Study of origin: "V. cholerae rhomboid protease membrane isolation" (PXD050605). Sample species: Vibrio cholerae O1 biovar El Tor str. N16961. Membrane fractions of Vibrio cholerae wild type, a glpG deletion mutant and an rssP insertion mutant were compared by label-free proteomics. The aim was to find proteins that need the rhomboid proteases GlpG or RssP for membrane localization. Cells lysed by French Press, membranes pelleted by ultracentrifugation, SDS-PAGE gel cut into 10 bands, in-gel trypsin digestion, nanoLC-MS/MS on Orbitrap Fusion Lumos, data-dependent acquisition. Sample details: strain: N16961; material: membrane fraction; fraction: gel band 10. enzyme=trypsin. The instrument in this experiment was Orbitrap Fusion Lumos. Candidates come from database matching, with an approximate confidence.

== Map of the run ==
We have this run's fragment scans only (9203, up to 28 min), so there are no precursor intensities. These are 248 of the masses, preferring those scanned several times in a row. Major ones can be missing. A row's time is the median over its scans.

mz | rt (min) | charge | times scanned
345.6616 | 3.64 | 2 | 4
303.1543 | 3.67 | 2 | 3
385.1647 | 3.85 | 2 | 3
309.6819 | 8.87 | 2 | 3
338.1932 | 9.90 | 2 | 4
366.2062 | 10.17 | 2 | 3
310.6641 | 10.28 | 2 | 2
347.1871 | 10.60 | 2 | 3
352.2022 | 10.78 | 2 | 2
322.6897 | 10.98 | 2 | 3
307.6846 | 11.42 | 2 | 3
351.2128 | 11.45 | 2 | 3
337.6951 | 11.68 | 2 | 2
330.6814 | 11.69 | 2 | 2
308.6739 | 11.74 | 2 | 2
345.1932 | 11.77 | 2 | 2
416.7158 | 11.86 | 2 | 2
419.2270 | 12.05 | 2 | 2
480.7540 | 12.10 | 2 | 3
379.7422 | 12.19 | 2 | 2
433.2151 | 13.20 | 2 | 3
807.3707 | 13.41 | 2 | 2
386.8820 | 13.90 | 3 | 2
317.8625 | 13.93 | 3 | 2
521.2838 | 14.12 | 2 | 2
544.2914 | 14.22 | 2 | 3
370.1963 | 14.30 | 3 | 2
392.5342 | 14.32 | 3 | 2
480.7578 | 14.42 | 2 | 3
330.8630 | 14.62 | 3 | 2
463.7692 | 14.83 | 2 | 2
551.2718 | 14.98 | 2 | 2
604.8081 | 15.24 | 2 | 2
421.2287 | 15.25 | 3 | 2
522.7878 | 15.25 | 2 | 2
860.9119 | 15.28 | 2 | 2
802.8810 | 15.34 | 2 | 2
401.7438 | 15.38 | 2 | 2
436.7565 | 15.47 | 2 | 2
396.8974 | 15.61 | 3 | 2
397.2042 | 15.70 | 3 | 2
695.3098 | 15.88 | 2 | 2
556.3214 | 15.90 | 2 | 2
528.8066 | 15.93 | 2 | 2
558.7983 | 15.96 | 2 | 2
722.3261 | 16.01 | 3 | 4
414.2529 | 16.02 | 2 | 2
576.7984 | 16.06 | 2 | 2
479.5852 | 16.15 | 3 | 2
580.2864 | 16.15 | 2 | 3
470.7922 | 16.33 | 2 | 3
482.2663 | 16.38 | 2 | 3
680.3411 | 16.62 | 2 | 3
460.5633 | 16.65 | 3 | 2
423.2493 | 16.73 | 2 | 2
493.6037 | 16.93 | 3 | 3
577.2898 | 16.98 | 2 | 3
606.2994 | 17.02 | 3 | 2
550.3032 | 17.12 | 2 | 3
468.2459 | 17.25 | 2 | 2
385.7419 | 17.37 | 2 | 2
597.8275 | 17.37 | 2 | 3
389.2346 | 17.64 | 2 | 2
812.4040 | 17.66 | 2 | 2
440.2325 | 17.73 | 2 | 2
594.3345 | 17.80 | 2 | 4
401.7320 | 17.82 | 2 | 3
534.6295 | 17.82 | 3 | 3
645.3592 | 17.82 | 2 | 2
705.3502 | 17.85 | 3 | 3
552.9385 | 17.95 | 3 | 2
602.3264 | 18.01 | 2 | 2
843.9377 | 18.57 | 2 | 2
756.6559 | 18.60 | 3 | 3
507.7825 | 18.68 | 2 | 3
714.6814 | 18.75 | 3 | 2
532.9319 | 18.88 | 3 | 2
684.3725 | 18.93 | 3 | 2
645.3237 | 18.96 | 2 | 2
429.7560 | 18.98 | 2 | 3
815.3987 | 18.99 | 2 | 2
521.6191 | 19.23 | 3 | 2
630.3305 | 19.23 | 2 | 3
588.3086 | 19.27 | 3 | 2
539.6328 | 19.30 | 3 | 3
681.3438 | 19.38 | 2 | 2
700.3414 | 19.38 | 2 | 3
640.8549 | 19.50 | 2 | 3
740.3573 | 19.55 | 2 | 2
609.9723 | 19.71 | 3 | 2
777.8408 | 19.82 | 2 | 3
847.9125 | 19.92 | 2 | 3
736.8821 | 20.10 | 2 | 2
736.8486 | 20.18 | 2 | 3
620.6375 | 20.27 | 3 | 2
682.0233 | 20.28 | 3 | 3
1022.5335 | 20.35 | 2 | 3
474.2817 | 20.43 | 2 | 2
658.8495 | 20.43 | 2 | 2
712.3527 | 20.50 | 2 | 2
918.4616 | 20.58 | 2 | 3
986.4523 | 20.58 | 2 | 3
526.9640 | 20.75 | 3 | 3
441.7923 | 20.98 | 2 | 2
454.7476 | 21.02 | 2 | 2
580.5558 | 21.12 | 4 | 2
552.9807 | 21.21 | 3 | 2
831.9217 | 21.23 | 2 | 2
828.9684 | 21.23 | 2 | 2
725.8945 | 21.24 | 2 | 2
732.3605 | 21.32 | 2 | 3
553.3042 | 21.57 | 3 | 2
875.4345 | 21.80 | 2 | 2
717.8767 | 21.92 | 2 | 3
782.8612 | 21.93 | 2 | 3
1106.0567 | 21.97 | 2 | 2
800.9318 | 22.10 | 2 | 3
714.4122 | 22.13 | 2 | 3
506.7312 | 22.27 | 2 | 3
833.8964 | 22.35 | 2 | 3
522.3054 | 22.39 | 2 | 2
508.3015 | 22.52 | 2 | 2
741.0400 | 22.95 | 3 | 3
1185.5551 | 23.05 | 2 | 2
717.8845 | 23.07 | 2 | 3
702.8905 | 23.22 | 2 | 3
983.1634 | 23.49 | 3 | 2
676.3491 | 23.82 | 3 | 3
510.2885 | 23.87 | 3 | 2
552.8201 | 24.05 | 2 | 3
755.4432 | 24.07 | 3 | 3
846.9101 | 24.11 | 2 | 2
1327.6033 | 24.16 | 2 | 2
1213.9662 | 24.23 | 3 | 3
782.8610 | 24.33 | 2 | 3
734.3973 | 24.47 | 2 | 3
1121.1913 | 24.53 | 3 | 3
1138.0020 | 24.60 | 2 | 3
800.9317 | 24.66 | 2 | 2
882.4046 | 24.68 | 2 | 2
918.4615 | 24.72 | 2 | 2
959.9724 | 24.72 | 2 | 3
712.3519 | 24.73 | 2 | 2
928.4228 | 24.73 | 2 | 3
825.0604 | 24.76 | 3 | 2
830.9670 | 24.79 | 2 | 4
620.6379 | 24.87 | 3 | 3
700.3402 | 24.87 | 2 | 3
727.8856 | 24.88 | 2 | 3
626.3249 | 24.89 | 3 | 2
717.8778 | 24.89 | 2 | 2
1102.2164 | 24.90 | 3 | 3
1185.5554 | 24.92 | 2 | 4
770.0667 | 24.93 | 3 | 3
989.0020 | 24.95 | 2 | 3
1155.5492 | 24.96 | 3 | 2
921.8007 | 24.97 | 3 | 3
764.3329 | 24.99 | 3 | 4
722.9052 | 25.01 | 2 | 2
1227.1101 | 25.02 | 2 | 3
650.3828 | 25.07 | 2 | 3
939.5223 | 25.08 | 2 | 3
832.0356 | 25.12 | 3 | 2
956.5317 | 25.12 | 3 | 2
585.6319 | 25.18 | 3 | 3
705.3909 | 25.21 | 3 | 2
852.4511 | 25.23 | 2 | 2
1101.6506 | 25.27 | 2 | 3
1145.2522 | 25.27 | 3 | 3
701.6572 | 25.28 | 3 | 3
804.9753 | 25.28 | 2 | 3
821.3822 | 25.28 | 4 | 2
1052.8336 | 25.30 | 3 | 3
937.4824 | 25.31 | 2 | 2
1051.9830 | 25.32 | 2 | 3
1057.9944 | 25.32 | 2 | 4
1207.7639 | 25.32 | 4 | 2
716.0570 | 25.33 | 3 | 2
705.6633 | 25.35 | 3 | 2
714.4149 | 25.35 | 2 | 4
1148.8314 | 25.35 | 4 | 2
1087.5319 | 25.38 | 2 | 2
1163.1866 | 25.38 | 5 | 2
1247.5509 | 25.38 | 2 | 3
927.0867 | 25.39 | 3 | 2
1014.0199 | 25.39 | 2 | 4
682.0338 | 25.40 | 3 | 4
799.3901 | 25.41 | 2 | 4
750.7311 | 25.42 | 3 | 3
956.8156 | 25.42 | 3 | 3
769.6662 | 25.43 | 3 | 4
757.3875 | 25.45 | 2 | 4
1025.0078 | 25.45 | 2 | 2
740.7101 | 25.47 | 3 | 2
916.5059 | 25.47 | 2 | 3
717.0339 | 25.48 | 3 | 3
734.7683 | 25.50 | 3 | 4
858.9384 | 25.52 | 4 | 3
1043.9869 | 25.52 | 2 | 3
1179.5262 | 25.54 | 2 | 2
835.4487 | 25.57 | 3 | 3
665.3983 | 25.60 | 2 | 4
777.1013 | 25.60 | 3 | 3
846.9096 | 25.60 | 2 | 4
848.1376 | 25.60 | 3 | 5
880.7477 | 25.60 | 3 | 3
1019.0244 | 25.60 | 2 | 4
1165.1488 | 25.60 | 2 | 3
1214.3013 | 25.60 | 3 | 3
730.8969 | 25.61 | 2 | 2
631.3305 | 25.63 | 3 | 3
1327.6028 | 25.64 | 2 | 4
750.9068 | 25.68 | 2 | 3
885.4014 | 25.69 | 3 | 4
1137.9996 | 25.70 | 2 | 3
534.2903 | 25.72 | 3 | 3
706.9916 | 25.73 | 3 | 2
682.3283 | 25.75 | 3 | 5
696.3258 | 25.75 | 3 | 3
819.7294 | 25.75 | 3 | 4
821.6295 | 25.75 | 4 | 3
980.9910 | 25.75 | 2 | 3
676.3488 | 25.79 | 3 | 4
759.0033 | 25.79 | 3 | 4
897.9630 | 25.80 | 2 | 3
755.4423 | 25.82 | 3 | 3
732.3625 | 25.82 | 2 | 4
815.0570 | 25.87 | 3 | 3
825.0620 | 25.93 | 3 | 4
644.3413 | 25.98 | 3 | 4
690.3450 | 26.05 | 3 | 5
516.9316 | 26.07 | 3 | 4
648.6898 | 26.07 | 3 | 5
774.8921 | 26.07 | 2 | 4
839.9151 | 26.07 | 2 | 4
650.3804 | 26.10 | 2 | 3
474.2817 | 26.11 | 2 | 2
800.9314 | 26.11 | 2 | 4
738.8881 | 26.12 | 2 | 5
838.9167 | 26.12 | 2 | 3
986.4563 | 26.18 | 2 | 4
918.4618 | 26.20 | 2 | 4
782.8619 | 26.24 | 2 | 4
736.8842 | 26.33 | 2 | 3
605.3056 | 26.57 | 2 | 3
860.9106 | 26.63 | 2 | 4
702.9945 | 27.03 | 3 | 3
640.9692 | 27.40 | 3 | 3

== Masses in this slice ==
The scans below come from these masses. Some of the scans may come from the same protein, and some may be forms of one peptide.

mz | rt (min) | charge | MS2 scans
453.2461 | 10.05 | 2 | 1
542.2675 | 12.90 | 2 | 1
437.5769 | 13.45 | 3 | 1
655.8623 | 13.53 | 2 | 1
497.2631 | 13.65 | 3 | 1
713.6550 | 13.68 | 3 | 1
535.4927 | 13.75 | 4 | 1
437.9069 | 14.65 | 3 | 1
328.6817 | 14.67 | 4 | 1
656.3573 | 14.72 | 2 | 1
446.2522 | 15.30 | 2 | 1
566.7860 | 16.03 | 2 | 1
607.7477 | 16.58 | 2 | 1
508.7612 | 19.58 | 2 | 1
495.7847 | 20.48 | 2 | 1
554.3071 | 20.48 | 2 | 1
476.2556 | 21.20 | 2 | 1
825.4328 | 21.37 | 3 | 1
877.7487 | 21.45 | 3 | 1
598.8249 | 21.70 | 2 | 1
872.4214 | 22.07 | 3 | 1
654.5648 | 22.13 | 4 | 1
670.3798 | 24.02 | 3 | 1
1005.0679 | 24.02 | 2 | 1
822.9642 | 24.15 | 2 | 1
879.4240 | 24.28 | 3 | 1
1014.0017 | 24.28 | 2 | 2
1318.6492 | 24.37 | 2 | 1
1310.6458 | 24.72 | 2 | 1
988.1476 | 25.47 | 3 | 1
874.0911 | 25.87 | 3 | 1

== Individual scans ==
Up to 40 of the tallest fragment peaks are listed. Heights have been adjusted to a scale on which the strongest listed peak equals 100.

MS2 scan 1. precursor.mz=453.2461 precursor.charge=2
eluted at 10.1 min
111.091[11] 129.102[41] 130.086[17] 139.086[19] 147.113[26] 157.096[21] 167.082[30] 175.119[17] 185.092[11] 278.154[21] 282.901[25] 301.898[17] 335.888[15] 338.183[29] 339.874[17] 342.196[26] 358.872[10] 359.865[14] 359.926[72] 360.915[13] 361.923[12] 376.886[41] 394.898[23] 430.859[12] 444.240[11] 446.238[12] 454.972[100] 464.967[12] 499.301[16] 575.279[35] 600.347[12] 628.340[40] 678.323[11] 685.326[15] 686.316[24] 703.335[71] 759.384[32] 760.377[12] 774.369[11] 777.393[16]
Interpreted peaks: 147.113: y1 +K, 278.154: y2 +M, 678.323: y5 +RDE, 499.301: b4, 628.340: b5 +E, 759.384: b6 +M, 129.102: y1-H2O, 130.086: y1-NH3, 600.347: a5, 444.240: parent-H2O(2+)
Top hit: VKRDEMK (0.98)
Source protein: Small ribosomal subunit protein bS6 (rpsF, Q9KUZ2)

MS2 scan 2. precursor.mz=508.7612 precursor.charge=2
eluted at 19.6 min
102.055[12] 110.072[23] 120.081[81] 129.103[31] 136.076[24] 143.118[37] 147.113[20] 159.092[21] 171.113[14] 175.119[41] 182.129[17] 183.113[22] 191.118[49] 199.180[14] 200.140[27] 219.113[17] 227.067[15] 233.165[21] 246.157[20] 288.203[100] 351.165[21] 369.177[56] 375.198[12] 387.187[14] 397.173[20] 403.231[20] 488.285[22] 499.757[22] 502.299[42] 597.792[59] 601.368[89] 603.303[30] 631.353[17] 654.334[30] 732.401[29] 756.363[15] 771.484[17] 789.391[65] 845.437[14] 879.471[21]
Interpreted peaks: 175.119: y1 +R, 246.157: y2 +A, 375.198: y3 +E, 488.285: y4 +I, 789.391: y6 +WD, 200.140: a2, 499.757: parent-H2O(2+), 102.055: imm. E, 159.092: imm. W
Top hit: QVWDIEAR (0.99)
Source protein: Gonadoliberin III-related protein (VC_1161, Q9KSU5)

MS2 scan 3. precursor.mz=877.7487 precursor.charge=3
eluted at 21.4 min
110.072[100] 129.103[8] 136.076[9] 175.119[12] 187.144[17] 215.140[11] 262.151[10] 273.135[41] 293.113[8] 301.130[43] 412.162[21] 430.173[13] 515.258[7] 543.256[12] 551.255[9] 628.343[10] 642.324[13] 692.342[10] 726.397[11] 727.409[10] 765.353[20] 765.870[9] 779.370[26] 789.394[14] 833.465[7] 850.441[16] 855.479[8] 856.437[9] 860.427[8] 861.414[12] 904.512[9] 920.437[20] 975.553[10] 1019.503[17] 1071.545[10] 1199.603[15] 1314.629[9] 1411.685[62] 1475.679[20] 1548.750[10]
Interpreted peaks: 175.119: y1 +R, 692.342: y6, 1475.679: y13, 301.130: b2 +HY, 430.173: b3 +E, 543.256: b4 +I, 642.324: b5 +V, 789.394: b6 +F, 920.437: b7 +M, 1019.503: b8 +V, 628.343: y6-CH4SO, 727.409: y7-CH4SO, 1071.545: y10-CH4SO, 1199.603: y11-CH4SO, 1314.629: y12-CH4SO, 1411.685: y13-CH4SO, 1548.750: y14-CH4SO, 412.162: b3-H2O, 273.135: a2, 293.113: int(YE), 110.072: imm. H, 136.076: imm. Y
Top hit: HYEIVFMVHPDQSEQVAGM[+15.9949]IER (0.90)
Source protein: Small ribosomal subunit protein bS6 (rpsF, Q9KUZ2)

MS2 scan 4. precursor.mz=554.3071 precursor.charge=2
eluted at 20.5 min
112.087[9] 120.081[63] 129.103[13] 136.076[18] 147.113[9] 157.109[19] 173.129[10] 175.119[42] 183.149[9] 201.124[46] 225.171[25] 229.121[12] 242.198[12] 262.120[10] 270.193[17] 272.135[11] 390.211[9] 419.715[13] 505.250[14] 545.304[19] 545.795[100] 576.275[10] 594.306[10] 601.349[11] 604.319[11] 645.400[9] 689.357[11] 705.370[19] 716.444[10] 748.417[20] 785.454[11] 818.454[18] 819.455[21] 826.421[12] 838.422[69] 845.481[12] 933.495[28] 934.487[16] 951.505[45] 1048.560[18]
Interpreted peaks: 175.119: y1 +R, 594.306: y5, 838.422: y7 +PF, 419.715: y7(2+), 951.505: y8 +L, 270.193: b2 +RL, 601.349: b5 +PFS, 748.417: b6 +F, 819.455: b7 +A, 933.495: b8 +N, 157.109: y1-H2O, 272.135: y2-NH3, 934.487: y8-NH3, 242.198: a2, 545.304: parent-H2O(2+), 545.795: parent-NH3(2+), 112.087: imm. R-NH3, 120.081: imm. F
Top hit: RLPFSFANR (0.99)
Source protein: Type II secretion system ATPase E (epsE, P37093)

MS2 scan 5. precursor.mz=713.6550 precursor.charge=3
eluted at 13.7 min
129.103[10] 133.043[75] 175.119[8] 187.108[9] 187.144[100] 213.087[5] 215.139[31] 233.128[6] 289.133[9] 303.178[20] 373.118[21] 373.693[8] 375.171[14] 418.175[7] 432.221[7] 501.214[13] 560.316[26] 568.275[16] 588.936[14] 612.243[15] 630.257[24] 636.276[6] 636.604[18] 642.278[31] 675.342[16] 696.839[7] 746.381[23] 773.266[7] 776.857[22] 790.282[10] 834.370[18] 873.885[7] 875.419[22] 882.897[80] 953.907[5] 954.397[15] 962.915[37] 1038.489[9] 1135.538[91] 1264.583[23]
Interpreted peaks: 175.119: y1 +R, 303.178: y2 +Q, 432.221: y3 +E, 560.316: y4 +K, 675.342: y5 +D, 746.381: y6 +A, 373.693: y6(2+), 875.419: y7 +E, 1038.489: y8 +Y, 1135.538: y9 +P, 568.275: y9(2+), 1264.583: y10 +E, 696.839: y11(2+) +K, 776.857: y12(2+) +C[+57.0215], 834.370: y13(2+) +D, 882.897: y14(2+) +P, 588.936: y14(3+), 962.915: y15(2+) +C[+57.0215], 642.278: y15(3+), 215.139: b2 +TL, 375.171: b3 +C[+57.0215], 873.885: y14-H2O(2+), 953.907: y15-H2O(2+), 954.397: y15-NH3(2+), 187.144: a2, 213.087: int(PD), 289.133: int(C[+57.0215]K), 373.118: int(C[+57.0215]PD), 418.175: int(C[+57.0215]KE), 501.214: int(PDC[+57.0215]K), 630.257: int(PDC[+57.0215]KE), 133.043: imm. C(cam)
Top hit: TLC[+57.0215]PDC[+57.0215]KEPYEADKEQR (0.99)
Source protein: Type II secretion system ATPase E (epsE, P37093)

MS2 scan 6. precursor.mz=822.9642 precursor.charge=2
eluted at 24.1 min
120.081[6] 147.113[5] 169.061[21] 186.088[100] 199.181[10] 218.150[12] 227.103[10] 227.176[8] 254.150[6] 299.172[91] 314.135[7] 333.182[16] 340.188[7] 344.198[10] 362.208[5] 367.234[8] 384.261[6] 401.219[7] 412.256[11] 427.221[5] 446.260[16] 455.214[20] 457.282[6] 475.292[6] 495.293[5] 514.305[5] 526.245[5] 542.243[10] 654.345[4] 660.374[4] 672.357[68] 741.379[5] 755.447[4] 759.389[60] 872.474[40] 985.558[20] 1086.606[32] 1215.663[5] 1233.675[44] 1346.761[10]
Interpreted peaks: 147.113: y1 +K, 218.150: y2 +A, 446.260: y4 +ID, 672.357: y6 +PE, 759.389: y7 +S, 872.474: y8 +L, 985.558: y9 +L, 1086.606: y10 +T, 1233.675: y11 +F, 1346.761: y12 +I, 186.088: b2 +GQ, 299.172: b3 +L, 412.256: b4 +I, 660.374: b6 +FT, 654.345: y6-H2O, 741.379: y7-H2O, 1215.663: y11-H2O, 169.061: b2-NH3, 755.447: b7-H2O, 384.261: a4, 199.181: int(LI-CO), 227.103: int(PE), 227.176: int(LI), 314.135: int(SPE), 340.188: int(PEI), 344.198: int(IFT-H2O), 362.208: int(IFT), 427.221: int(LSPE), 455.214: int(PEID), 475.292: int(LIFT), 120.081: imm. F
Top hit: GQLIFTLLSPEIDAK (0.99)
Source protein: Uncharacterized protein (VC_1607, Q9KRM9)

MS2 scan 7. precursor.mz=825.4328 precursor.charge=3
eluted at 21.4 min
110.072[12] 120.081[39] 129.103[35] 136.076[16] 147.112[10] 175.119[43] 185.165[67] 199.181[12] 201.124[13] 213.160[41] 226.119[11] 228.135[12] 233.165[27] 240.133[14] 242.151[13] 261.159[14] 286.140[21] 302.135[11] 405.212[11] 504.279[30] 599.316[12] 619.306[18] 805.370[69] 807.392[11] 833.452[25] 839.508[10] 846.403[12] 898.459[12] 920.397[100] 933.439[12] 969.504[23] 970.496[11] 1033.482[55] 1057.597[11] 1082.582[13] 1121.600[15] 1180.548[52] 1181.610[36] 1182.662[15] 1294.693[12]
Interpreted peaks: 175.119: y1 +R, 405.212: y3 +TE, 504.279: y4 +V, 619.306: y5 +D, 805.370: y7 +GE, 920.397: y8 +D, 1033.482: y9 +I, 1180.548: y10 +F, 213.160: b2 +LV, 185.165: a2, 201.124: int(VT), 228.135: int(VAG), 233.165: int(IF-CO), 242.151: int(QI), 261.159: int(IF), 286.140: int(PTS), 120.081: imm. F
Top hit: LVAGLEKPTSGQIFIDGEDVTER (0.90)
Source protein: Fe(3+) ions import ATP-binding protein FbpC (fbpC, Q9KLQ5)

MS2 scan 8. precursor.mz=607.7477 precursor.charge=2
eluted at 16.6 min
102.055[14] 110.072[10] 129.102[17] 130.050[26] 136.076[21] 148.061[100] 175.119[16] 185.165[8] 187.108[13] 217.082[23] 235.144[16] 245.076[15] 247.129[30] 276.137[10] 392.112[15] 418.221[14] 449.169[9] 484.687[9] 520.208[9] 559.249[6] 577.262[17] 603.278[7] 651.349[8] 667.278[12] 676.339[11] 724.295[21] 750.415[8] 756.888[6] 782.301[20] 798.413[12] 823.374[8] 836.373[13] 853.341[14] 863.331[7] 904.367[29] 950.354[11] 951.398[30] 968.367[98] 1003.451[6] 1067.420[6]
Interpreted peaks: 148.061: y1 +E, 247.129: y2 +V, 823.374: y7, 245.076: b2 +DE, 392.112: b3 +M[+15.9949], 520.208: b4 +K, 667.278: b5 +F, 782.301: b6 +D, 853.341: b7 +A, 968.367: b8 +D, 484.687: b8(2+), 130.050: y1-H2O, 603.278: b5-CH4SO, 904.367: b8-CH4SO, 950.354: b8-H2O, 217.082: a2, 276.137: int(M[+15.9949]K), 449.169: int(FDAD), 102.055: imm. E
Top hit: DEM[+15.9949]KFDADVE (0.99)
Source protein: Small ribosomal subunit protein bS6 (rpsF, Q9KUZ2)

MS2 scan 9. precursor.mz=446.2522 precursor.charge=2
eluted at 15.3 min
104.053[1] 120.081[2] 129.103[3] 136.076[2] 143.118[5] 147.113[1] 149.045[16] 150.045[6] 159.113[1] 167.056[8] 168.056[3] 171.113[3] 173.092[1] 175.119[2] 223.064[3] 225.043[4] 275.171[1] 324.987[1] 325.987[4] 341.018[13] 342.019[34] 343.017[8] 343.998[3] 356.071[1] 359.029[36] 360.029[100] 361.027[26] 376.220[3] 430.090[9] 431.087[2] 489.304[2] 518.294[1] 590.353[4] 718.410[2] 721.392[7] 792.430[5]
Interpreted peaks: 147.113: y1 +K, 275.171: y3 +GA, 376.220: y4 +T, 489.304: y5 +L, 590.353: y6 +T, 721.392: y7 +M, 792.430: y8 +A, 171.113: b2 +VA, 129.103: y1-H2O, 143.118: a2, 104.053: imm. M
Top hit: VAMTLTGAK (0.90)
Source protein: L-lactate dehydrogenase (lldD, Q9KKW6)

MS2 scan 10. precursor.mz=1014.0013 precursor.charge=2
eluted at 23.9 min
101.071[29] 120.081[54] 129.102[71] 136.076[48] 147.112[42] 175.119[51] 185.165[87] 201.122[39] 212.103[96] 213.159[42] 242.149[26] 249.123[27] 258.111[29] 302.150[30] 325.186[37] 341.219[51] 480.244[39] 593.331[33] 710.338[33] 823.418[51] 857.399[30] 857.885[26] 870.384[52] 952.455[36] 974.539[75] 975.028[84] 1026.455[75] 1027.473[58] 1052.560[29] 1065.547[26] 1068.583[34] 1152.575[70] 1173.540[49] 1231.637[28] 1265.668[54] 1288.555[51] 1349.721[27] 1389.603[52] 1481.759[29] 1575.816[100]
Interpreted peaks: 147.112: y1 +K, 480.244: y4 +FGE, 593.331: y5 +L, 823.418: y7 +TE, 952.455: y8 +E, 1065.547: y9 +L, 1152.575: y10 +S, 1265.668: y11 +L, 1481.759: y13 +SE, 213.159: b2 +VL, 129.102: y1-H2O, 857.399: b8-H2O, 185.165: a2, 120.081: imm. F
Top hit: VLSDMSELSLETELFGEK (0.99)
Source protein: L-lactate dehydrogenase (lldD, Q9KKW6)

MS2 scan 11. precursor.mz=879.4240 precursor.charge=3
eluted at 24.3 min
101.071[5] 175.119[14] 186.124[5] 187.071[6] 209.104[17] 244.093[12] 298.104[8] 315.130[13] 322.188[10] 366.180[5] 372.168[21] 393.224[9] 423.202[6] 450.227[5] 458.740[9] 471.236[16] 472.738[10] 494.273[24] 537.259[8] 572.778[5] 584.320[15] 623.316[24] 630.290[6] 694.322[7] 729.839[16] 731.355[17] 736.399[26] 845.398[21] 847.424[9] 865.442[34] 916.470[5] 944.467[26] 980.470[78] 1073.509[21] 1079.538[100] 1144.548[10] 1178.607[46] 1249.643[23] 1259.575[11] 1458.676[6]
Interpreted peaks: 175.119: y1 +R, 322.188: y2 +F, 393.224: y3 +A, 494.273: y4 +T, 623.316: y5 +E, 736.399: y6 +L, 865.442: y7 +E, 980.470: y8 +D, 1079.538: y9 +V, 1178.607: y10 +V, 1249.643: y11 +A, 209.104: b2 +AH, 372.168: b3 +Y, 471.236: b4 +V, 584.320: b5 +L, 731.355: b6 +M[+15.9949], 366.180: b6(2+), 845.398: b7 +N, 423.202: b7(2+), 944.467: b8 +V, 472.738: b8(2+), 1073.509: b9 +E, 537.259: b9(2+), 1144.548: b10 +A, 572.778: b10(2+), 1259.575: b11 +D, 630.290: b11(2+), 694.322: b12(2+) +Q, 1458.676: b13 +A, 729.839: b13(2+), 847.424: y7-H2O, 916.470: a8, 187.071: int(AD), 244.093: int(DQ), 315.130: int(ADQ), 101.071: imm. Q
Top hit: AHYVLM[+15.9949]NVEADQAVVDELETAFR (0.99)
Source protein: Small ribosomal subunit protein bS6 (rpsF, Q9KUZ2)

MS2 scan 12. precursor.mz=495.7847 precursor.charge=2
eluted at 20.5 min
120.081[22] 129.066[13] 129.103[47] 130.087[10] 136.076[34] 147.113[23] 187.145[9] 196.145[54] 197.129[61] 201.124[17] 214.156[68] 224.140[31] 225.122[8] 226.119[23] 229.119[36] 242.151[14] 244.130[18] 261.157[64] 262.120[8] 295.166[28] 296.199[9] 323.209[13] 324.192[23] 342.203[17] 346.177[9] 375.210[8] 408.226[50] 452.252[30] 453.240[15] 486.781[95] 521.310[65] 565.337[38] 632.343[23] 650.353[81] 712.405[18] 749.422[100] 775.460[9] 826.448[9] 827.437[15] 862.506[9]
Interpreted peaks: 147.113: y1 +K, 261.157: y2 +N, 408.226: y3 +F, 521.310: y4 +L, 650.353: y5 +E, 749.422: y6 +V, 375.210: y6(2+), 862.506: y7 +I, 242.151: b2 +QI, 129.103: y1-H2O, 130.087: y1-NH3, 244.130: y2-NH3, 632.343: y5-H2O, 224.140: b2-H2O, 225.122: b2-NH3, 323.209: b3-H2O, 324.192: b3-NH3, 452.252: b4-H2O, 453.240: b4-NH3, 565.337: b5-H2O, 712.405: b6-H2O, 826.448: b7-H2O, 827.437: b7-NH3, 214.156: a2, 486.781: parent-H2O(2+), 201.124: int(VE-CO), 229.119: int(VE), 262.120: int(FN), 342.203: int(IVE), 120.081: imm. F
Top hit: QIVELFNK (0.99)
Source protein: Na(+)-translocating NADH-quinone reductase subunit C (nqrC, P0C6E0)

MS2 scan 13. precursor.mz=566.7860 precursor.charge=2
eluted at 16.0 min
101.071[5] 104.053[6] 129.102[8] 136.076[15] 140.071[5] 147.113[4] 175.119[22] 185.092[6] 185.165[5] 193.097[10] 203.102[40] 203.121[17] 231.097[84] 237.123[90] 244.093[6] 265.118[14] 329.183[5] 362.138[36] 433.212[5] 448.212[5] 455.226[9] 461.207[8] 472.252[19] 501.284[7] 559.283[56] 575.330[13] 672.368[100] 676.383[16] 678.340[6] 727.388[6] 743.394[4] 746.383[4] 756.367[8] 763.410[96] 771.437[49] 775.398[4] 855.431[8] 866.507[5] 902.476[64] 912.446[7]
Interpreted peaks: 175.119: y1 +R, 472.252: y4 +PAE, 559.283: y5 +S, 672.368: y6 +I, 771.437: y7 +V, 902.476: y8 +M, 231.097: b2 +TE, 362.138: b3 +M, 461.207: b4 +V, 455.226: y4-NH3, 203.102: a2, 433.212: a4, 185.092: int(SP), 104.053: imm. M
Top hit: TEMVISPAER (0.99)
Source protein: Type II secretion system ATPase E (epsE, P37093)

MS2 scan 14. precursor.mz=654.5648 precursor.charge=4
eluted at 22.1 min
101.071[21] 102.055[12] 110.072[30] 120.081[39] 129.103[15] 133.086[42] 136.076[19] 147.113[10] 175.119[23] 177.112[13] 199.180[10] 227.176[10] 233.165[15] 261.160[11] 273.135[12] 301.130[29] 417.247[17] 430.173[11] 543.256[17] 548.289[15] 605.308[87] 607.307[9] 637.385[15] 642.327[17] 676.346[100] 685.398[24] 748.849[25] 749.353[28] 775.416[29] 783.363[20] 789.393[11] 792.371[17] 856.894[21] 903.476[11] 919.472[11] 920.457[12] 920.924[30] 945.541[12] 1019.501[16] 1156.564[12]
Compared with scan 3, the neutral mass is about 15.99 Da lighter. Shared peaks include scan 3's b2, b3, b4, b5, b6, b8 and y1. Shifted by that mass: scan 3's y6 to 676.346.
Interpreted peaks: 175.119: y1 +R, 417.247: y3 +IE, 548.289: y4 +M, 605.308: y5 +G, 676.346: y6 +A, 775.416: y7 +V, 903.476: y8 +Q, 301.130: b2 +HY, 430.173: b3 +E, 543.256: b4 +I, 642.327: b5 +V, 789.393: b6 +F, 1019.501: b8 +MV, 1156.564: b9 +H, 748.849: b12(2+) +PDQ, 792.371: b13(2+) +S, 856.894: b14(2+) +E, 920.924: b15(2+) +Q, 783.363: b13-H2O(2+), 273.135: a2, 101.071: imm. Q, 102.055: imm. E, 110.072: imm. H, 120.081: imm. F, 136.076: imm. Y, 749.353: b12(2+) M+1
Top hit: HYEIVFMVHPDQSEQVAGMIER (0.99)
Source protein: Small ribosomal subunit protein bS6 (rpsF, Q9KUZ2)

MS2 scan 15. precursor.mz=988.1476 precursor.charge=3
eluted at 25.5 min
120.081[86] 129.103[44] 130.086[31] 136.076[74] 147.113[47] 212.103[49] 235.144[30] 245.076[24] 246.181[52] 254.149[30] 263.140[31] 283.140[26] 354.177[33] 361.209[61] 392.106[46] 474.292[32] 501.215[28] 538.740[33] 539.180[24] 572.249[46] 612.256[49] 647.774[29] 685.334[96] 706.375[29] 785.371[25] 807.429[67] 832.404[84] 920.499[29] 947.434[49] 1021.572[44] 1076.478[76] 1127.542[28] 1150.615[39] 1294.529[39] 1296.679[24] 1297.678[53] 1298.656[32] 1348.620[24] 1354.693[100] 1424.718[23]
Interpreted peaks: nothing assigned
Top hit: no reliable match
A peptide near this m/z would explain some peaks: NPAAM[+15.9949]ALFDEMALSLGFETITTM[+15.9949]IDVK [z=3] - 147.113: y1, 212.103: b2, 246.181: y2, 283.140: b3, 354.177: b4, 361.209: y3, 474.292: y4, 501.215: b5, 572.249: b6, 685.334: b7, 832.404: b8, 947.434: b9, 1076.478: b10

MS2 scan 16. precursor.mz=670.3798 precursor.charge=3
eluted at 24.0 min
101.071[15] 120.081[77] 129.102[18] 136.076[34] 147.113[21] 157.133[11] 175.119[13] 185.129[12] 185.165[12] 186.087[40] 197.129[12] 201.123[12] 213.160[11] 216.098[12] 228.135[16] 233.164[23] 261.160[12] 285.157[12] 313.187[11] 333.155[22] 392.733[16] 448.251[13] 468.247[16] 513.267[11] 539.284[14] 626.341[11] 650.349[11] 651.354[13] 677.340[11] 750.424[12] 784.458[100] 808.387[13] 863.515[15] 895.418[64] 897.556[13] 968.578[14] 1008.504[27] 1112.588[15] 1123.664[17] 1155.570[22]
Interpreted peaks: 147.113: y1 +K, 784.458: y8, 392.733: y8(2+), 968.578: y10 +AL, 513.267: b5, 1112.588: b11, 129.102: y1-H2O, 101.071: a1, 313.187: int(QAL), 468.247: int(PAIAD), 539.284: int(PAIADA)
Top hit: QLDGVLSTVQALPAIADAVK (0.90)
Source protein: L-lactate dehydrogenase (lldD, Q9KKW6)

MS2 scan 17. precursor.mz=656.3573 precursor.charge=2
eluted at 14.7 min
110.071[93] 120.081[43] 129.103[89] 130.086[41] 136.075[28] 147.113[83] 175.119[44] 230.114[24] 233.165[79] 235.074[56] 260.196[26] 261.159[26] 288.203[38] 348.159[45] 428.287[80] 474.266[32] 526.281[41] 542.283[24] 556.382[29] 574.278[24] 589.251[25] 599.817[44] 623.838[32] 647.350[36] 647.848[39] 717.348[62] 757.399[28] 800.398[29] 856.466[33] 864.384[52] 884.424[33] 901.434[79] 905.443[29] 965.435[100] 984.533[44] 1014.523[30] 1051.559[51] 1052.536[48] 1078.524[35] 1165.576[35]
Interpreted peaks: 147.113: y1 +K, 260.196: y2 +I, 428.287: y4 +PA, 556.382: y5 +K, 1051.559: y9, 526.281: y9(2+), 599.817: y10(2+) +F, 261.159: b2 +LF, 884.424: b7, 1052.536: b9 +PA, 129.103: y1-H2O, 130.086: y1-NH3, 233.165: a2, 647.350: parent-H2O(2+), 647.848: parent-NH3(2+), 110.071: imm. H, 120.081: imm. F
Top hit: LFDENHKPAIK (0.99)
Source protein: Na(+)-translocating NADH-quinone reductase subunit C (nqrC, P0C6E0)

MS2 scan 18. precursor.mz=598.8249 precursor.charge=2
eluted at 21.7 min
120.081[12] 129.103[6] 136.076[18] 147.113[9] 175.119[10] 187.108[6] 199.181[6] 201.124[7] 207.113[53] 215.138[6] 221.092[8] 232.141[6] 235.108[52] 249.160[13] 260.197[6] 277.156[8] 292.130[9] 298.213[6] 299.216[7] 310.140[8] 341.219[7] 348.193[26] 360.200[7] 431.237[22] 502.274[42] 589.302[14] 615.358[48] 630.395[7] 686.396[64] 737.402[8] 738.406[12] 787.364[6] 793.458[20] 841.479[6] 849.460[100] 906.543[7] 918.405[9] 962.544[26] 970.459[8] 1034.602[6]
Interpreted peaks: 175.119: y1 +R, 232.141: y2 +G, 360.200: y3 +Q, 431.237: y4 +A, 502.274: y5 +A, 615.358: y6 +L, 686.396: y7 +A, 849.460: y8 +Y, 962.544: y9 +I, 235.108: b2 +SF, 348.193: b3 +I, 207.113: a2, 249.160: int(IY-CO), 277.156: int(IY), 120.081: imm. F, 136.076: imm. Y
Top hit: SFIYALAAQGR (0.99)
Source protein: L-lactate dehydrogenase (lldD, Q9KKW6)

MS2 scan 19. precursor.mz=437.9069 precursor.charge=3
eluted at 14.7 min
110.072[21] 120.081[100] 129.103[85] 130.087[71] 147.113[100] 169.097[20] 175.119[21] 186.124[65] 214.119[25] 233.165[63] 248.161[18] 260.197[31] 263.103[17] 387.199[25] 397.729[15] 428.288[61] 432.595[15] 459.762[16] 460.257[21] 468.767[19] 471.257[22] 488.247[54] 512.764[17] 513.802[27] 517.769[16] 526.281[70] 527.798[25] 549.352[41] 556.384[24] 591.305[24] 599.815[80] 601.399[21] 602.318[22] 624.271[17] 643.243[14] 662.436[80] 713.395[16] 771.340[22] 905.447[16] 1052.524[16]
Same neutral mass as scan 17, at another charge and at about the same time. Recurring here: scan 17's b9, y1, y2, y4, y5, y9(2+) and y10(2+).
Interpreted peaks: 147.113: y1 +K, 260.197: y2 +I, 428.288: y4 +PA, 556.384: y5 +K, 468.767: y8(2+) +ENH, 526.281: y9(2+) +D, 599.815: y10(2+) +F, 1052.524: b9, 129.103: y1-H2O, 130.087: y1-NH3, 459.762: y8-H2O(2+), 460.257: y8-NH3(2+), 517.769: y9-NH3(2+), 591.305: y10-NH3(2+), 233.165: a2, 169.097: int(PA), 263.103: int(FD), 110.072: imm. H, 120.081: imm. F
Top hit: LFDENHKPAIK (0.99)
Source protein: Na(+)-translocating NADH-quinone reductase subunit C (nqrC, P0C6E0)

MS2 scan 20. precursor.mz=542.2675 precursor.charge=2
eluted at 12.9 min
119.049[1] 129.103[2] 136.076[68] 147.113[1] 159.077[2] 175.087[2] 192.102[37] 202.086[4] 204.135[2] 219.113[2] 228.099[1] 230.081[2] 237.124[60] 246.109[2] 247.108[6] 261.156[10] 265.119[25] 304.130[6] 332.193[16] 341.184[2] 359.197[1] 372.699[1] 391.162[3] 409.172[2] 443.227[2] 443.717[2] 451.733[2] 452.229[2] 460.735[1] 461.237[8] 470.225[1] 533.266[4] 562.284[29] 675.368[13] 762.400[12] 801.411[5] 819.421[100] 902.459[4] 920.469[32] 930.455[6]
Interpreted peaks: 147.113: y1 +K, 204.135: y2 +G, 261.156: y3 +G, 332.193: y4 +A, 461.237: y5 +E, 562.284: y6 +T, 675.368: y7 +I, 762.400: y8 +S, 819.421: y9 +G, 920.469: y10 +T, 460.735: y10(2+), 265.119: b2 +YT, 409.172: b4 +GS, 129.103: y1-H2O, 443.227: y5-H2O, 372.699: y8-H2O(2+), 801.411: y9-H2O, 902.459: y10-H2O, 451.733: y10-H2O(2+), 452.229: y10-NH3(2+), 247.108: b2-H2O, 304.130: b3-H2O, 391.162: b4-H2O, 237.124: a2, 533.266: parent-H2O(2+), 159.077: int(TG), 228.099: int(TGS-H2O), 246.109: int(TGS), 136.076: imm. Y
Top hit: YTGSITEAGGK (0.99)
Source protein: Small ribosomal subunit protein bS6 (rpsF, Q9KUZ2)

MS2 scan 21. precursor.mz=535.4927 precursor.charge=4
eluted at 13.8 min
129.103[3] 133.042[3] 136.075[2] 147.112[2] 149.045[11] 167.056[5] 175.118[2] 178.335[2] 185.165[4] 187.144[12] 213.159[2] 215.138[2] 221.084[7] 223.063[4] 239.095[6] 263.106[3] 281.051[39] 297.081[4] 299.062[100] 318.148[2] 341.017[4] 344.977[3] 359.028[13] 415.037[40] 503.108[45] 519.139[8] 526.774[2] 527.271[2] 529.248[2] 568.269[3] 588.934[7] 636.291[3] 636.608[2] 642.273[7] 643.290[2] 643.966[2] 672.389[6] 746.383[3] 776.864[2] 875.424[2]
Same neutral mass as scan 5, in a different charge state and at about the same time. The peaks in common include that scan's b2, y1, y6, y7, y9(2+), y12(2+), y14(3+) and y15(3+).
Interpreted peaks: 175.118: y1 +R, 746.383: y6, 875.424: y7 +E, 568.269: y9(2+) +PY, 776.864: y12(2+) +C[+57.0215]KE, 588.934: y14(3+) +PD, 642.273: y15(3+) +C[+57.0215], 215.138: b2 +TL, 187.144: a2, 133.042: imm. C(cam), 136.075: imm. Y
Top hit: TLC[+57.0215]PDC[+57.0215]KEPYEADKEQR (0.90)
Source protein: Type II secretion system ATPase E (epsE, P37093)

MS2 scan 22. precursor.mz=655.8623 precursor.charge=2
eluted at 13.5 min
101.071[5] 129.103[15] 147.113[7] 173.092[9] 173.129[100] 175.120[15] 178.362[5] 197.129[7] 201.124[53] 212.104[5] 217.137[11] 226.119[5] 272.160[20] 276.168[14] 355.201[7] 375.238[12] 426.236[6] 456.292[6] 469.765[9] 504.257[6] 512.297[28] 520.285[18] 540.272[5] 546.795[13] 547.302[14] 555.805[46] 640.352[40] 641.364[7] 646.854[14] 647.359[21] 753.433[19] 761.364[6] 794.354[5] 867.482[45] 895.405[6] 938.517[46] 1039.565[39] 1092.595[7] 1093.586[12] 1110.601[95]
Interpreted peaks: 175.120: y1 +R, 276.168: y2 +T, 375.238: y3 +V, 512.297: y4 +H, 640.352: y5 +Q, 753.433: y6 +I, 867.482: y7 +N, 938.517: y8 +A, 469.765: y8(2+), 1039.565: y9 +T, 520.285: y9(2+), 1110.601: y10 +A, 555.805: y10(2+), 201.124: b2 +TV, 272.160: b3 +A, 1092.595: y10-H2O, 1093.586: y10-NH3, 546.795: y10-H2O(2+), 355.201: b4-H2O, 426.236: b5-H2O, 540.272: b6-H2O, 173.129: a2, 646.854: parent-H2O(2+), 173.092: int(AT), 101.071: imm. Q, 647.359: parent-H2O(2+) M+1
Top hit: TVATANIQHVTR (0.99)
Source protein: Integrase, phage family (VC_1758, Q9KR84)

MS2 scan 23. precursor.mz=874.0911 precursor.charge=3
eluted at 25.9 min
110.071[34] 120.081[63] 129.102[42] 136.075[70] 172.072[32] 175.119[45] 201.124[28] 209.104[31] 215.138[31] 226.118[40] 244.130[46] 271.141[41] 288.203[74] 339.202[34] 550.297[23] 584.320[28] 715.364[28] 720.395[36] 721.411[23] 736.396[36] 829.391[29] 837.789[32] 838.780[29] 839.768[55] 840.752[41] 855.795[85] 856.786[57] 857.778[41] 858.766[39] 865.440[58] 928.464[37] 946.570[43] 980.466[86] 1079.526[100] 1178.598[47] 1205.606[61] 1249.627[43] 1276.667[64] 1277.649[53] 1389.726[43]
Against scan 11, the neutral mass is about 16.00 Da lighter. Shared peaks include scan 11's b5, y1, y6, y7, y8, y9, y10 and y11. Moved by the same mass: scan 11's b6 to 715.364, b7 to 829.391, b8 to 928.464.
Interpreted peaks: 175.119: y1 +R, 736.396: y6, 865.440: y7 +E, 980.466: y8 +D, 1079.526: y9 +V, 1178.598: y10 +V, 1249.627: y11 +A, 209.104: b2 +AH, 584.320: b5 +YVL, 715.364: b6 +M, 829.391: b7 +N, 928.464: b8 +V, 110.071: imm. H, 120.081: imm. F, 136.075: imm. Y
Top hit: AHYVLMNVEADQAVVDELETAFR (0.99)
Source protein: Small ribosomal subunit protein bS6 (rpsF, Q9KUZ2)

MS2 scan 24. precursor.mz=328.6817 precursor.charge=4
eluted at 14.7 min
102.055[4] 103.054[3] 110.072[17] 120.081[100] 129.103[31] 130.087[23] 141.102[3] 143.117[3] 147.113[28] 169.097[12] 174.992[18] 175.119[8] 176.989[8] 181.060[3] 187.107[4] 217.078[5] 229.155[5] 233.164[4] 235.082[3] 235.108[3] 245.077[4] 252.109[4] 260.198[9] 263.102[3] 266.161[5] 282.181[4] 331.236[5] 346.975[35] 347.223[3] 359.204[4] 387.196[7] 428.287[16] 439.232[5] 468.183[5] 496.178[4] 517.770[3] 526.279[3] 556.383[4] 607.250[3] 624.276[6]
Same neutral mass as scan 19, in a different charge state and at about the same time. Shared peaks include scan 19's y1, y2, y4, y5 and y9(2+).
Interpreted peaks: 147.113: y1 +K, 260.198: y2 +I, 331.236: y3 +A, 428.287: y4 +P, 556.383: y5 +K, 347.223: y6(2+) +H, 526.279: y9(2+) +DEN, 129.103: y1-H2O, 130.087: y1-NH3, 517.770: y9-NH3(2+), 233.164: a2, 141.102: int(PA-CO), 169.097: int(PA), 235.108: int(FD-CO), 245.077: int(DE), 252.109: int(NH), 263.102: int(FD), 266.161: int(HK), 282.181: int(PAI), 496.178: int(DENH), 102.055: imm. E, 110.072: imm. H, 120.081: imm. F
Top hit: LFDENHKPAIK (0.99)
Source protein: Na(+)-translocating NADH-quinone reductase subunit C (nqrC, P0C6E0)

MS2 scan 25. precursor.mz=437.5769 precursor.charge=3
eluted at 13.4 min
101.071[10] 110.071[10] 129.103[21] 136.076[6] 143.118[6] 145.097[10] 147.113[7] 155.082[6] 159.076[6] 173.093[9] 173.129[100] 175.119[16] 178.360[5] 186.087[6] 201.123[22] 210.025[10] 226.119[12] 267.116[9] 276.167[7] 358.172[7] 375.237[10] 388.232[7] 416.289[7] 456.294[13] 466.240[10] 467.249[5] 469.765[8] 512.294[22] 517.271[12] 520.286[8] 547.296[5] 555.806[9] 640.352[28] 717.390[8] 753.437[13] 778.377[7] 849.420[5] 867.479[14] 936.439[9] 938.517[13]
Same neutral mass as scan 22, in a different charge state and at about the same time. The peaks in common include that scan's y4, y5, y6, y7, y8, y8(2+), y9(2+) and y10(2+).
Interpreted peaks: 175.119: y1 +R, 276.167: y2 +T, 375.237: y3 +V, 512.294: y4 +H, 640.352: y5 +Q, 753.437: y6 +I, 867.479: y7 +N, 938.517: y8 +A, 469.765: y8(2+), 520.286: y9(2+) +T, 555.806: y10(2+) +A, 201.123: b2 +TV, 547.296: y10-NH3(2+), 173.129: a2, 145.097: int(AT-CO), 155.082: int(AT-H2O), 173.093: int(AT), 186.087: int(AN), 358.172: int(ATAN), 466.240: int(QHVT), 101.071: imm. Q, 110.071: imm. H
Top hit: TVATANIQHVTR (0.99)
Source protein: Integrase, phage family (VC_1758, Q9KR84)

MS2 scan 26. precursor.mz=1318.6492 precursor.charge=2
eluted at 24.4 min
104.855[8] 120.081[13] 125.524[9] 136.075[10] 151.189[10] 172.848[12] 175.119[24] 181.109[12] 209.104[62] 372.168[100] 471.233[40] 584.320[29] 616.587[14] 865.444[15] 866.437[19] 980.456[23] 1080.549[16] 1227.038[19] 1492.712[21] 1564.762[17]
Same neutral mass as scan 11, in a different charge state and at about the same time. Shared peaks include scan 11's b2, b3, b4, b5, y1, y7 and y8.
Interpreted peaks: 175.119: y1 +R, 865.444: y7, 980.456: y8 +D, 1492.712: y13, 209.104: b2 +AH, 372.168: b3 +Y, 471.233: b4 +V, 584.320: b5 +L, 1080.549: b10-CH4SO, 181.109: a2, 120.081: imm. F, 136.075: imm. Y
Top hit: AHYVLM[+15.9949]NVEADQAVVDELETAFR (0.90)
Source protein: Small ribosomal subunit protein bS6 (rpsF, Q9KUZ2)

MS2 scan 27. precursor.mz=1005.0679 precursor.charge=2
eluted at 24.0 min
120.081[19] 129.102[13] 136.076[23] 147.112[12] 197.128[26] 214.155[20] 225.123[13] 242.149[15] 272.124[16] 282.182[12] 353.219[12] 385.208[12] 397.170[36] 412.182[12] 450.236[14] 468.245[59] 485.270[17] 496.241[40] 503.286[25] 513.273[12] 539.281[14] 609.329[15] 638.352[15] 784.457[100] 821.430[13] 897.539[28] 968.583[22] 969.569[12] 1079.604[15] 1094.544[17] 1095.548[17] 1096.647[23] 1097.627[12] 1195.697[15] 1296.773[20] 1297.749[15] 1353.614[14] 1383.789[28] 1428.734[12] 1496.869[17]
Same neutral mass as scan 16, in a different charge state and at about the same time. Shared peaks include that scan's b5, y1, y8 and y10.
Interpreted peaks: 147.112: y1 +K, 503.286: y5, 784.457: y8 +PAI, 897.539: y9 +L, 968.583: y10 +A, 1096.647: y11 +Q, 1195.697: y12 +V, 1296.773: y13 +T, 1383.789: y14 +S, 1496.869: y15 +L, 242.149: b2 +QL, 513.273: b5 +DGV, 129.102: y1-H2O, 485.270: y5-H2O, 1079.604: y11-NH3, 225.123: b2-NH3, 397.170: b4-NH3, 496.241: b5-NH3, 609.329: b6-NH3, 1095.548: b11-NH3, 214.155: a2, 272.124: int(DGV), 282.182: int(ALP), 353.219: int(ALPA), 385.208: int(LDGV), 468.245: int(PAIAD), 539.281: int(PAIADA)
Top hit: QLDGVLSTVQALPAIADAVK (0.99)
Source protein: L-lactate dehydrogenase (lldD, Q9KKW6)

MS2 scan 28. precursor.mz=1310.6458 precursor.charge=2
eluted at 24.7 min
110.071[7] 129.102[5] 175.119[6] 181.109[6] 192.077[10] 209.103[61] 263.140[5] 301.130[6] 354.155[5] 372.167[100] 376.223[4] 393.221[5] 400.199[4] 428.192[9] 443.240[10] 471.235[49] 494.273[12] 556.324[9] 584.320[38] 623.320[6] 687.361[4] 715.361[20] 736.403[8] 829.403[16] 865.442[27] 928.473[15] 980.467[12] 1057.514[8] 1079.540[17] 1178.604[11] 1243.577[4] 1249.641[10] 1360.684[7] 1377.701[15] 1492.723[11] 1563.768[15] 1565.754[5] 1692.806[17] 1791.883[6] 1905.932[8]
Same neutral mass as scan 23, at another charge. Recurring here: scan 23's b8, y1, y6, y7, y8, y9, y10 and y11.
Interpreted peaks: 175.119: y1 +R, 393.221: y3 +AF, 494.273: y4 +T, 623.320: y5 +E, 736.403: y6 +L, 865.442: y7 +E, 980.467: y8 +D, 1079.540: y9 +V, 1178.604: y10 +V, 1249.641: y11 +A, 1377.701: y12 +Q, 1492.723: y13 +D, 1563.768: y14 +A, 1692.806: y15 +E, 1791.883: y16 +V, 1905.932: y17 +N, 209.103: b2 +AH, 372.167: b3 +Y, 471.235: b4 +V, 584.320: b5 +L, 715.361: b6 +M, 829.403: b7 +N, 928.473: b8 +V, 1057.514: b9 +E, 1243.577: b11 +AD, 1360.684: y12-NH3, 354.155: b3-H2O, 181.109: a2, 443.240: a4, 556.324: a5, 687.361: a6, 263.140: int(YV), 301.130: int(HY), 376.223: int(YVL), 400.199: int(HYV), 110.071: imm. H
Top hit: AHYVLMNVEADQAVVDELETAFR (0.99)
Source protein: Small ribosomal subunit protein bS6 (rpsF, Q9KUZ2)

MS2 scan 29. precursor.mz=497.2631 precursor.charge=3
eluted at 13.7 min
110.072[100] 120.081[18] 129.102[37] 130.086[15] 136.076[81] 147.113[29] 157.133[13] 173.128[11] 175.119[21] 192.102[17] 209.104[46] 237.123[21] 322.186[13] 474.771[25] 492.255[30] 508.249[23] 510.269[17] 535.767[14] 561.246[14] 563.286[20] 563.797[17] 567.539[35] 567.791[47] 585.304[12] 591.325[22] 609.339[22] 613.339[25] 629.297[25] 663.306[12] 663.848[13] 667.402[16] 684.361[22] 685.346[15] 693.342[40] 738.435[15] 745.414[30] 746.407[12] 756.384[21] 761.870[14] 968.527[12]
Compared with scan 20, the neutral mass is about 406.25 Da heavier. Shifted by that mass, divided by the ion's charge: scan 20's y3 to 667.402 (y6 here), y4 to 738.435 (y7 here), y6 to 968.527 (y9 here), y10(2+) to 663.848 (y13(2+) here).
Interpreted peaks: 175.119: y1 +R, 667.402: y6, 738.435: y7 +A, 968.527: y9 +TE, 613.339: y12(2+) +GSI, 663.848: y13(2+) +T, 237.123: a2, 110.072: imm. H, 136.076: imm. Y
Top hit: YTGSITEAGGKIHR (0.90)
Source protein: Small ribosomal subunit protein bS6 (rpsF, Q9KUZ2)

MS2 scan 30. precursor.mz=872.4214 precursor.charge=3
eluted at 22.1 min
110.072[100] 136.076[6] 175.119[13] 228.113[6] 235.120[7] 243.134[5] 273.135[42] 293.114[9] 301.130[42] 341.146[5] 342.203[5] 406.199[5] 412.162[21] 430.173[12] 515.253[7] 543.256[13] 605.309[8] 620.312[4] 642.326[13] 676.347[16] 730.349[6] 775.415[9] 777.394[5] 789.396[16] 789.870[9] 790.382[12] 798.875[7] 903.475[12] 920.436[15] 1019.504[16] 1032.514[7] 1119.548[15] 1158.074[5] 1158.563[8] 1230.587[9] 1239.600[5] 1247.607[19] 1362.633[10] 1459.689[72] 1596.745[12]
The same neutral mass as scan 14, in a different charge state and at about the same time. Recurring here: scan 14's b5, b6, b8, y1, y5, y6, y7 and y8.
Interpreted peaks: 175.119: y1 +R, 605.309: y5, 676.347: y6 +A, 775.415: y7 +V, 903.475: y8 +Q, 1032.514: y9 +E, 1119.548: y10 +S, 1247.607: y11 +Q, 1362.633: y12 +D, 1459.689: y13 +P, 730.349: y13(2+), 1596.745: y14 +H, 798.875: y14(2+), 1158.074: y20(2+), 1239.600: y21(2+) +Y, 301.130: b2 +HY, 430.173: b3 +E, 543.256: b4 +I, 642.326: b5 +V, 789.396: b6 +F, 920.436: b7 +M, 1019.504: b8 +V, 1230.587: y11-NH3, 789.870: y14-H2O(2+), 412.162: b3-H2O, 273.135: a2, 235.120: int(HP), 243.134: int(EI), 293.114: int(YE), 341.146: int(PDQ), 342.203: int(EIV), 406.199: int(YEI), 110.072: imm. H, 136.076: imm. Y
Top hit: HYEIVFMVHPDQSEQVAGMIER (0.99)
Source protein: Small ribosomal subunit protein bS6 (rpsF, Q9KUZ2)

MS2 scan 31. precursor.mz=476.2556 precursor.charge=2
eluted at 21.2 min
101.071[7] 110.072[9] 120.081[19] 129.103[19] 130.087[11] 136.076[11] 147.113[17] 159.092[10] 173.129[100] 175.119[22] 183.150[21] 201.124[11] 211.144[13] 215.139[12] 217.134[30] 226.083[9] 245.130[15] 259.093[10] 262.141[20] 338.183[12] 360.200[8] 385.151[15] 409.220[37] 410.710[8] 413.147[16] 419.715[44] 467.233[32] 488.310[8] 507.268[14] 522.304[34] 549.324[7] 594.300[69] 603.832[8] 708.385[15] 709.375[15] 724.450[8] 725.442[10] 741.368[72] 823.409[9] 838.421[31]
Against scan 4, the neutral mass is about 156.10 Da lighter. The peaks in common include that scan's y1, y5, y7 and y7(2+).
Interpreted peaks: 175.119: y1 +R, 360.200: y3 +AN, 507.268: y4 +F, 594.300: y5 +S, 741.368: y6 +F, 838.421: y7 +P, 419.715: y7(2+), 211.144: b2 +LP, 410.710: y7-H2O(2+), 183.150: a2, 120.081: imm. F
Top hit: LPFSFANR (0.99)
Source protein: Type II secretion system ATPase E (epsE, P37093)

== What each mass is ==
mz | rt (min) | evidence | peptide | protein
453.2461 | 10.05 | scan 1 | VKRDEMK | rpsF
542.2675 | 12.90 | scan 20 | YTGSITEAGGK | rpsF
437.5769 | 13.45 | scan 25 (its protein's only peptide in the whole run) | TVATANIQHVTR | Integrase, phage family (Q9KR84) (rests on one peptide)
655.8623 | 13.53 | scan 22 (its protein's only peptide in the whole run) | TVATANIQHVTR | Integrase, phage family (Q9KR84) (rests on one peptide)
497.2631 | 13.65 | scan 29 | YTGSITEAGGKIHR | rpsF
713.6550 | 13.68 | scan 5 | TLC[+57.0215]PDC[+57.0215]KEPYEADKEQR | epsE
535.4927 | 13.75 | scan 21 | TLC[+57.0215]PDC[+57.0215]KEPYEADKEQR | epsE
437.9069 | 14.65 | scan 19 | LFDENHKPAIK | nqrC
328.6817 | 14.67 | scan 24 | LFDENHKPAIK | nqrC
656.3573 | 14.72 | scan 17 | LFDENHKPAIK | nqrC
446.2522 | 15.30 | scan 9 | VAMTLTGAK | lldD
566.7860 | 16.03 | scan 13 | TEMVISPAER | epsE
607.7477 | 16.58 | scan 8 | DEM[+15.9949]KFDADVE | rpsF
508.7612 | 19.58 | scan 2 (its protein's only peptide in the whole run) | QVWDIEAR | Gonadoliberin III-related protein (Q9KSU5) (rests on one peptide)
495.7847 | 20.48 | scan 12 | QIVELFNK | nqrC
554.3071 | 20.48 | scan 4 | RLPFSFANR | epsE
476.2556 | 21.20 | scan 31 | LPFSFANR | epsE
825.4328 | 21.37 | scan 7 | LVAGLEKPTSGQIFIDGEDVTER | fbpC
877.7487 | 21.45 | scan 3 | HYEIVFMVHPDQSEQVAGM[+15.9949]IER | rpsF
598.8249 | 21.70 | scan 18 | SFIYALAAQGR | lldD
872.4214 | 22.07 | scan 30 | HYEIVFMVHPDQSEQVAGMIER | rpsF
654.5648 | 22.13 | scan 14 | HYEIVFMVHPDQSEQVAGMIER | rpsF
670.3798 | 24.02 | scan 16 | QLDGVLSTVQALPAIADAVK | lldD
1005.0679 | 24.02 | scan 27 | QLDGVLSTVQALPAIADAVK | lldD
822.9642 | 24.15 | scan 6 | GQLIFTLLSPEIDAK | Uncharacterized protein (Q9KRM9)
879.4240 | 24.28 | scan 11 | AHYVLM[+15.9949]NVEADQAVVDELETAFR | rpsF
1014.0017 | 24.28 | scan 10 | VLSDMSELSLETELFGEK | lldD
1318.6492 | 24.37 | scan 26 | AHYVLM[+15.9949]NVEADQAVVDELETAFR | rpsF
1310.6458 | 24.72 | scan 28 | AHYVLMNVEADQAVVDELETAFR | rpsF
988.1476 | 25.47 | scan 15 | unlabelled | -
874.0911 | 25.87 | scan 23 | AHYVLMNVEADQAVVDELETAFR | rpsF

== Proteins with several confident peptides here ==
- Scans 1, 3, 8, 11, 14, 20, 23, 26, 28, 29 and 30: 6 peptides of Small ribosomal subunit protein bS6 (rpsF, Q9KUZ2). These scans cover residues 3-38, 57-79 and 110-122 of its 122 residues.
- Scans 4, 5, 13, 21 and 31: 4 peptides of Type II secretion system ATPase E (epsE, P37093). These scans cover residues 2-11, 16-24 and 395-411 of its 503 residues.
- Scans 9, 10, 16, 18 and 27: 4 peptides of L-lactate dehydrogenase (lldD, Q9KKW6). These scans cover residues 51-68, 279-298, 331-341 and 357-365 of its 378 residues.
- Scans 12, 17, 19 and 24: 2 peptides of Na(+)-translocating NADH-quinone reductase subunit C (nqrC, P0C6E0). These scans cover residues 62-69 and 194-204 of its 257 residues.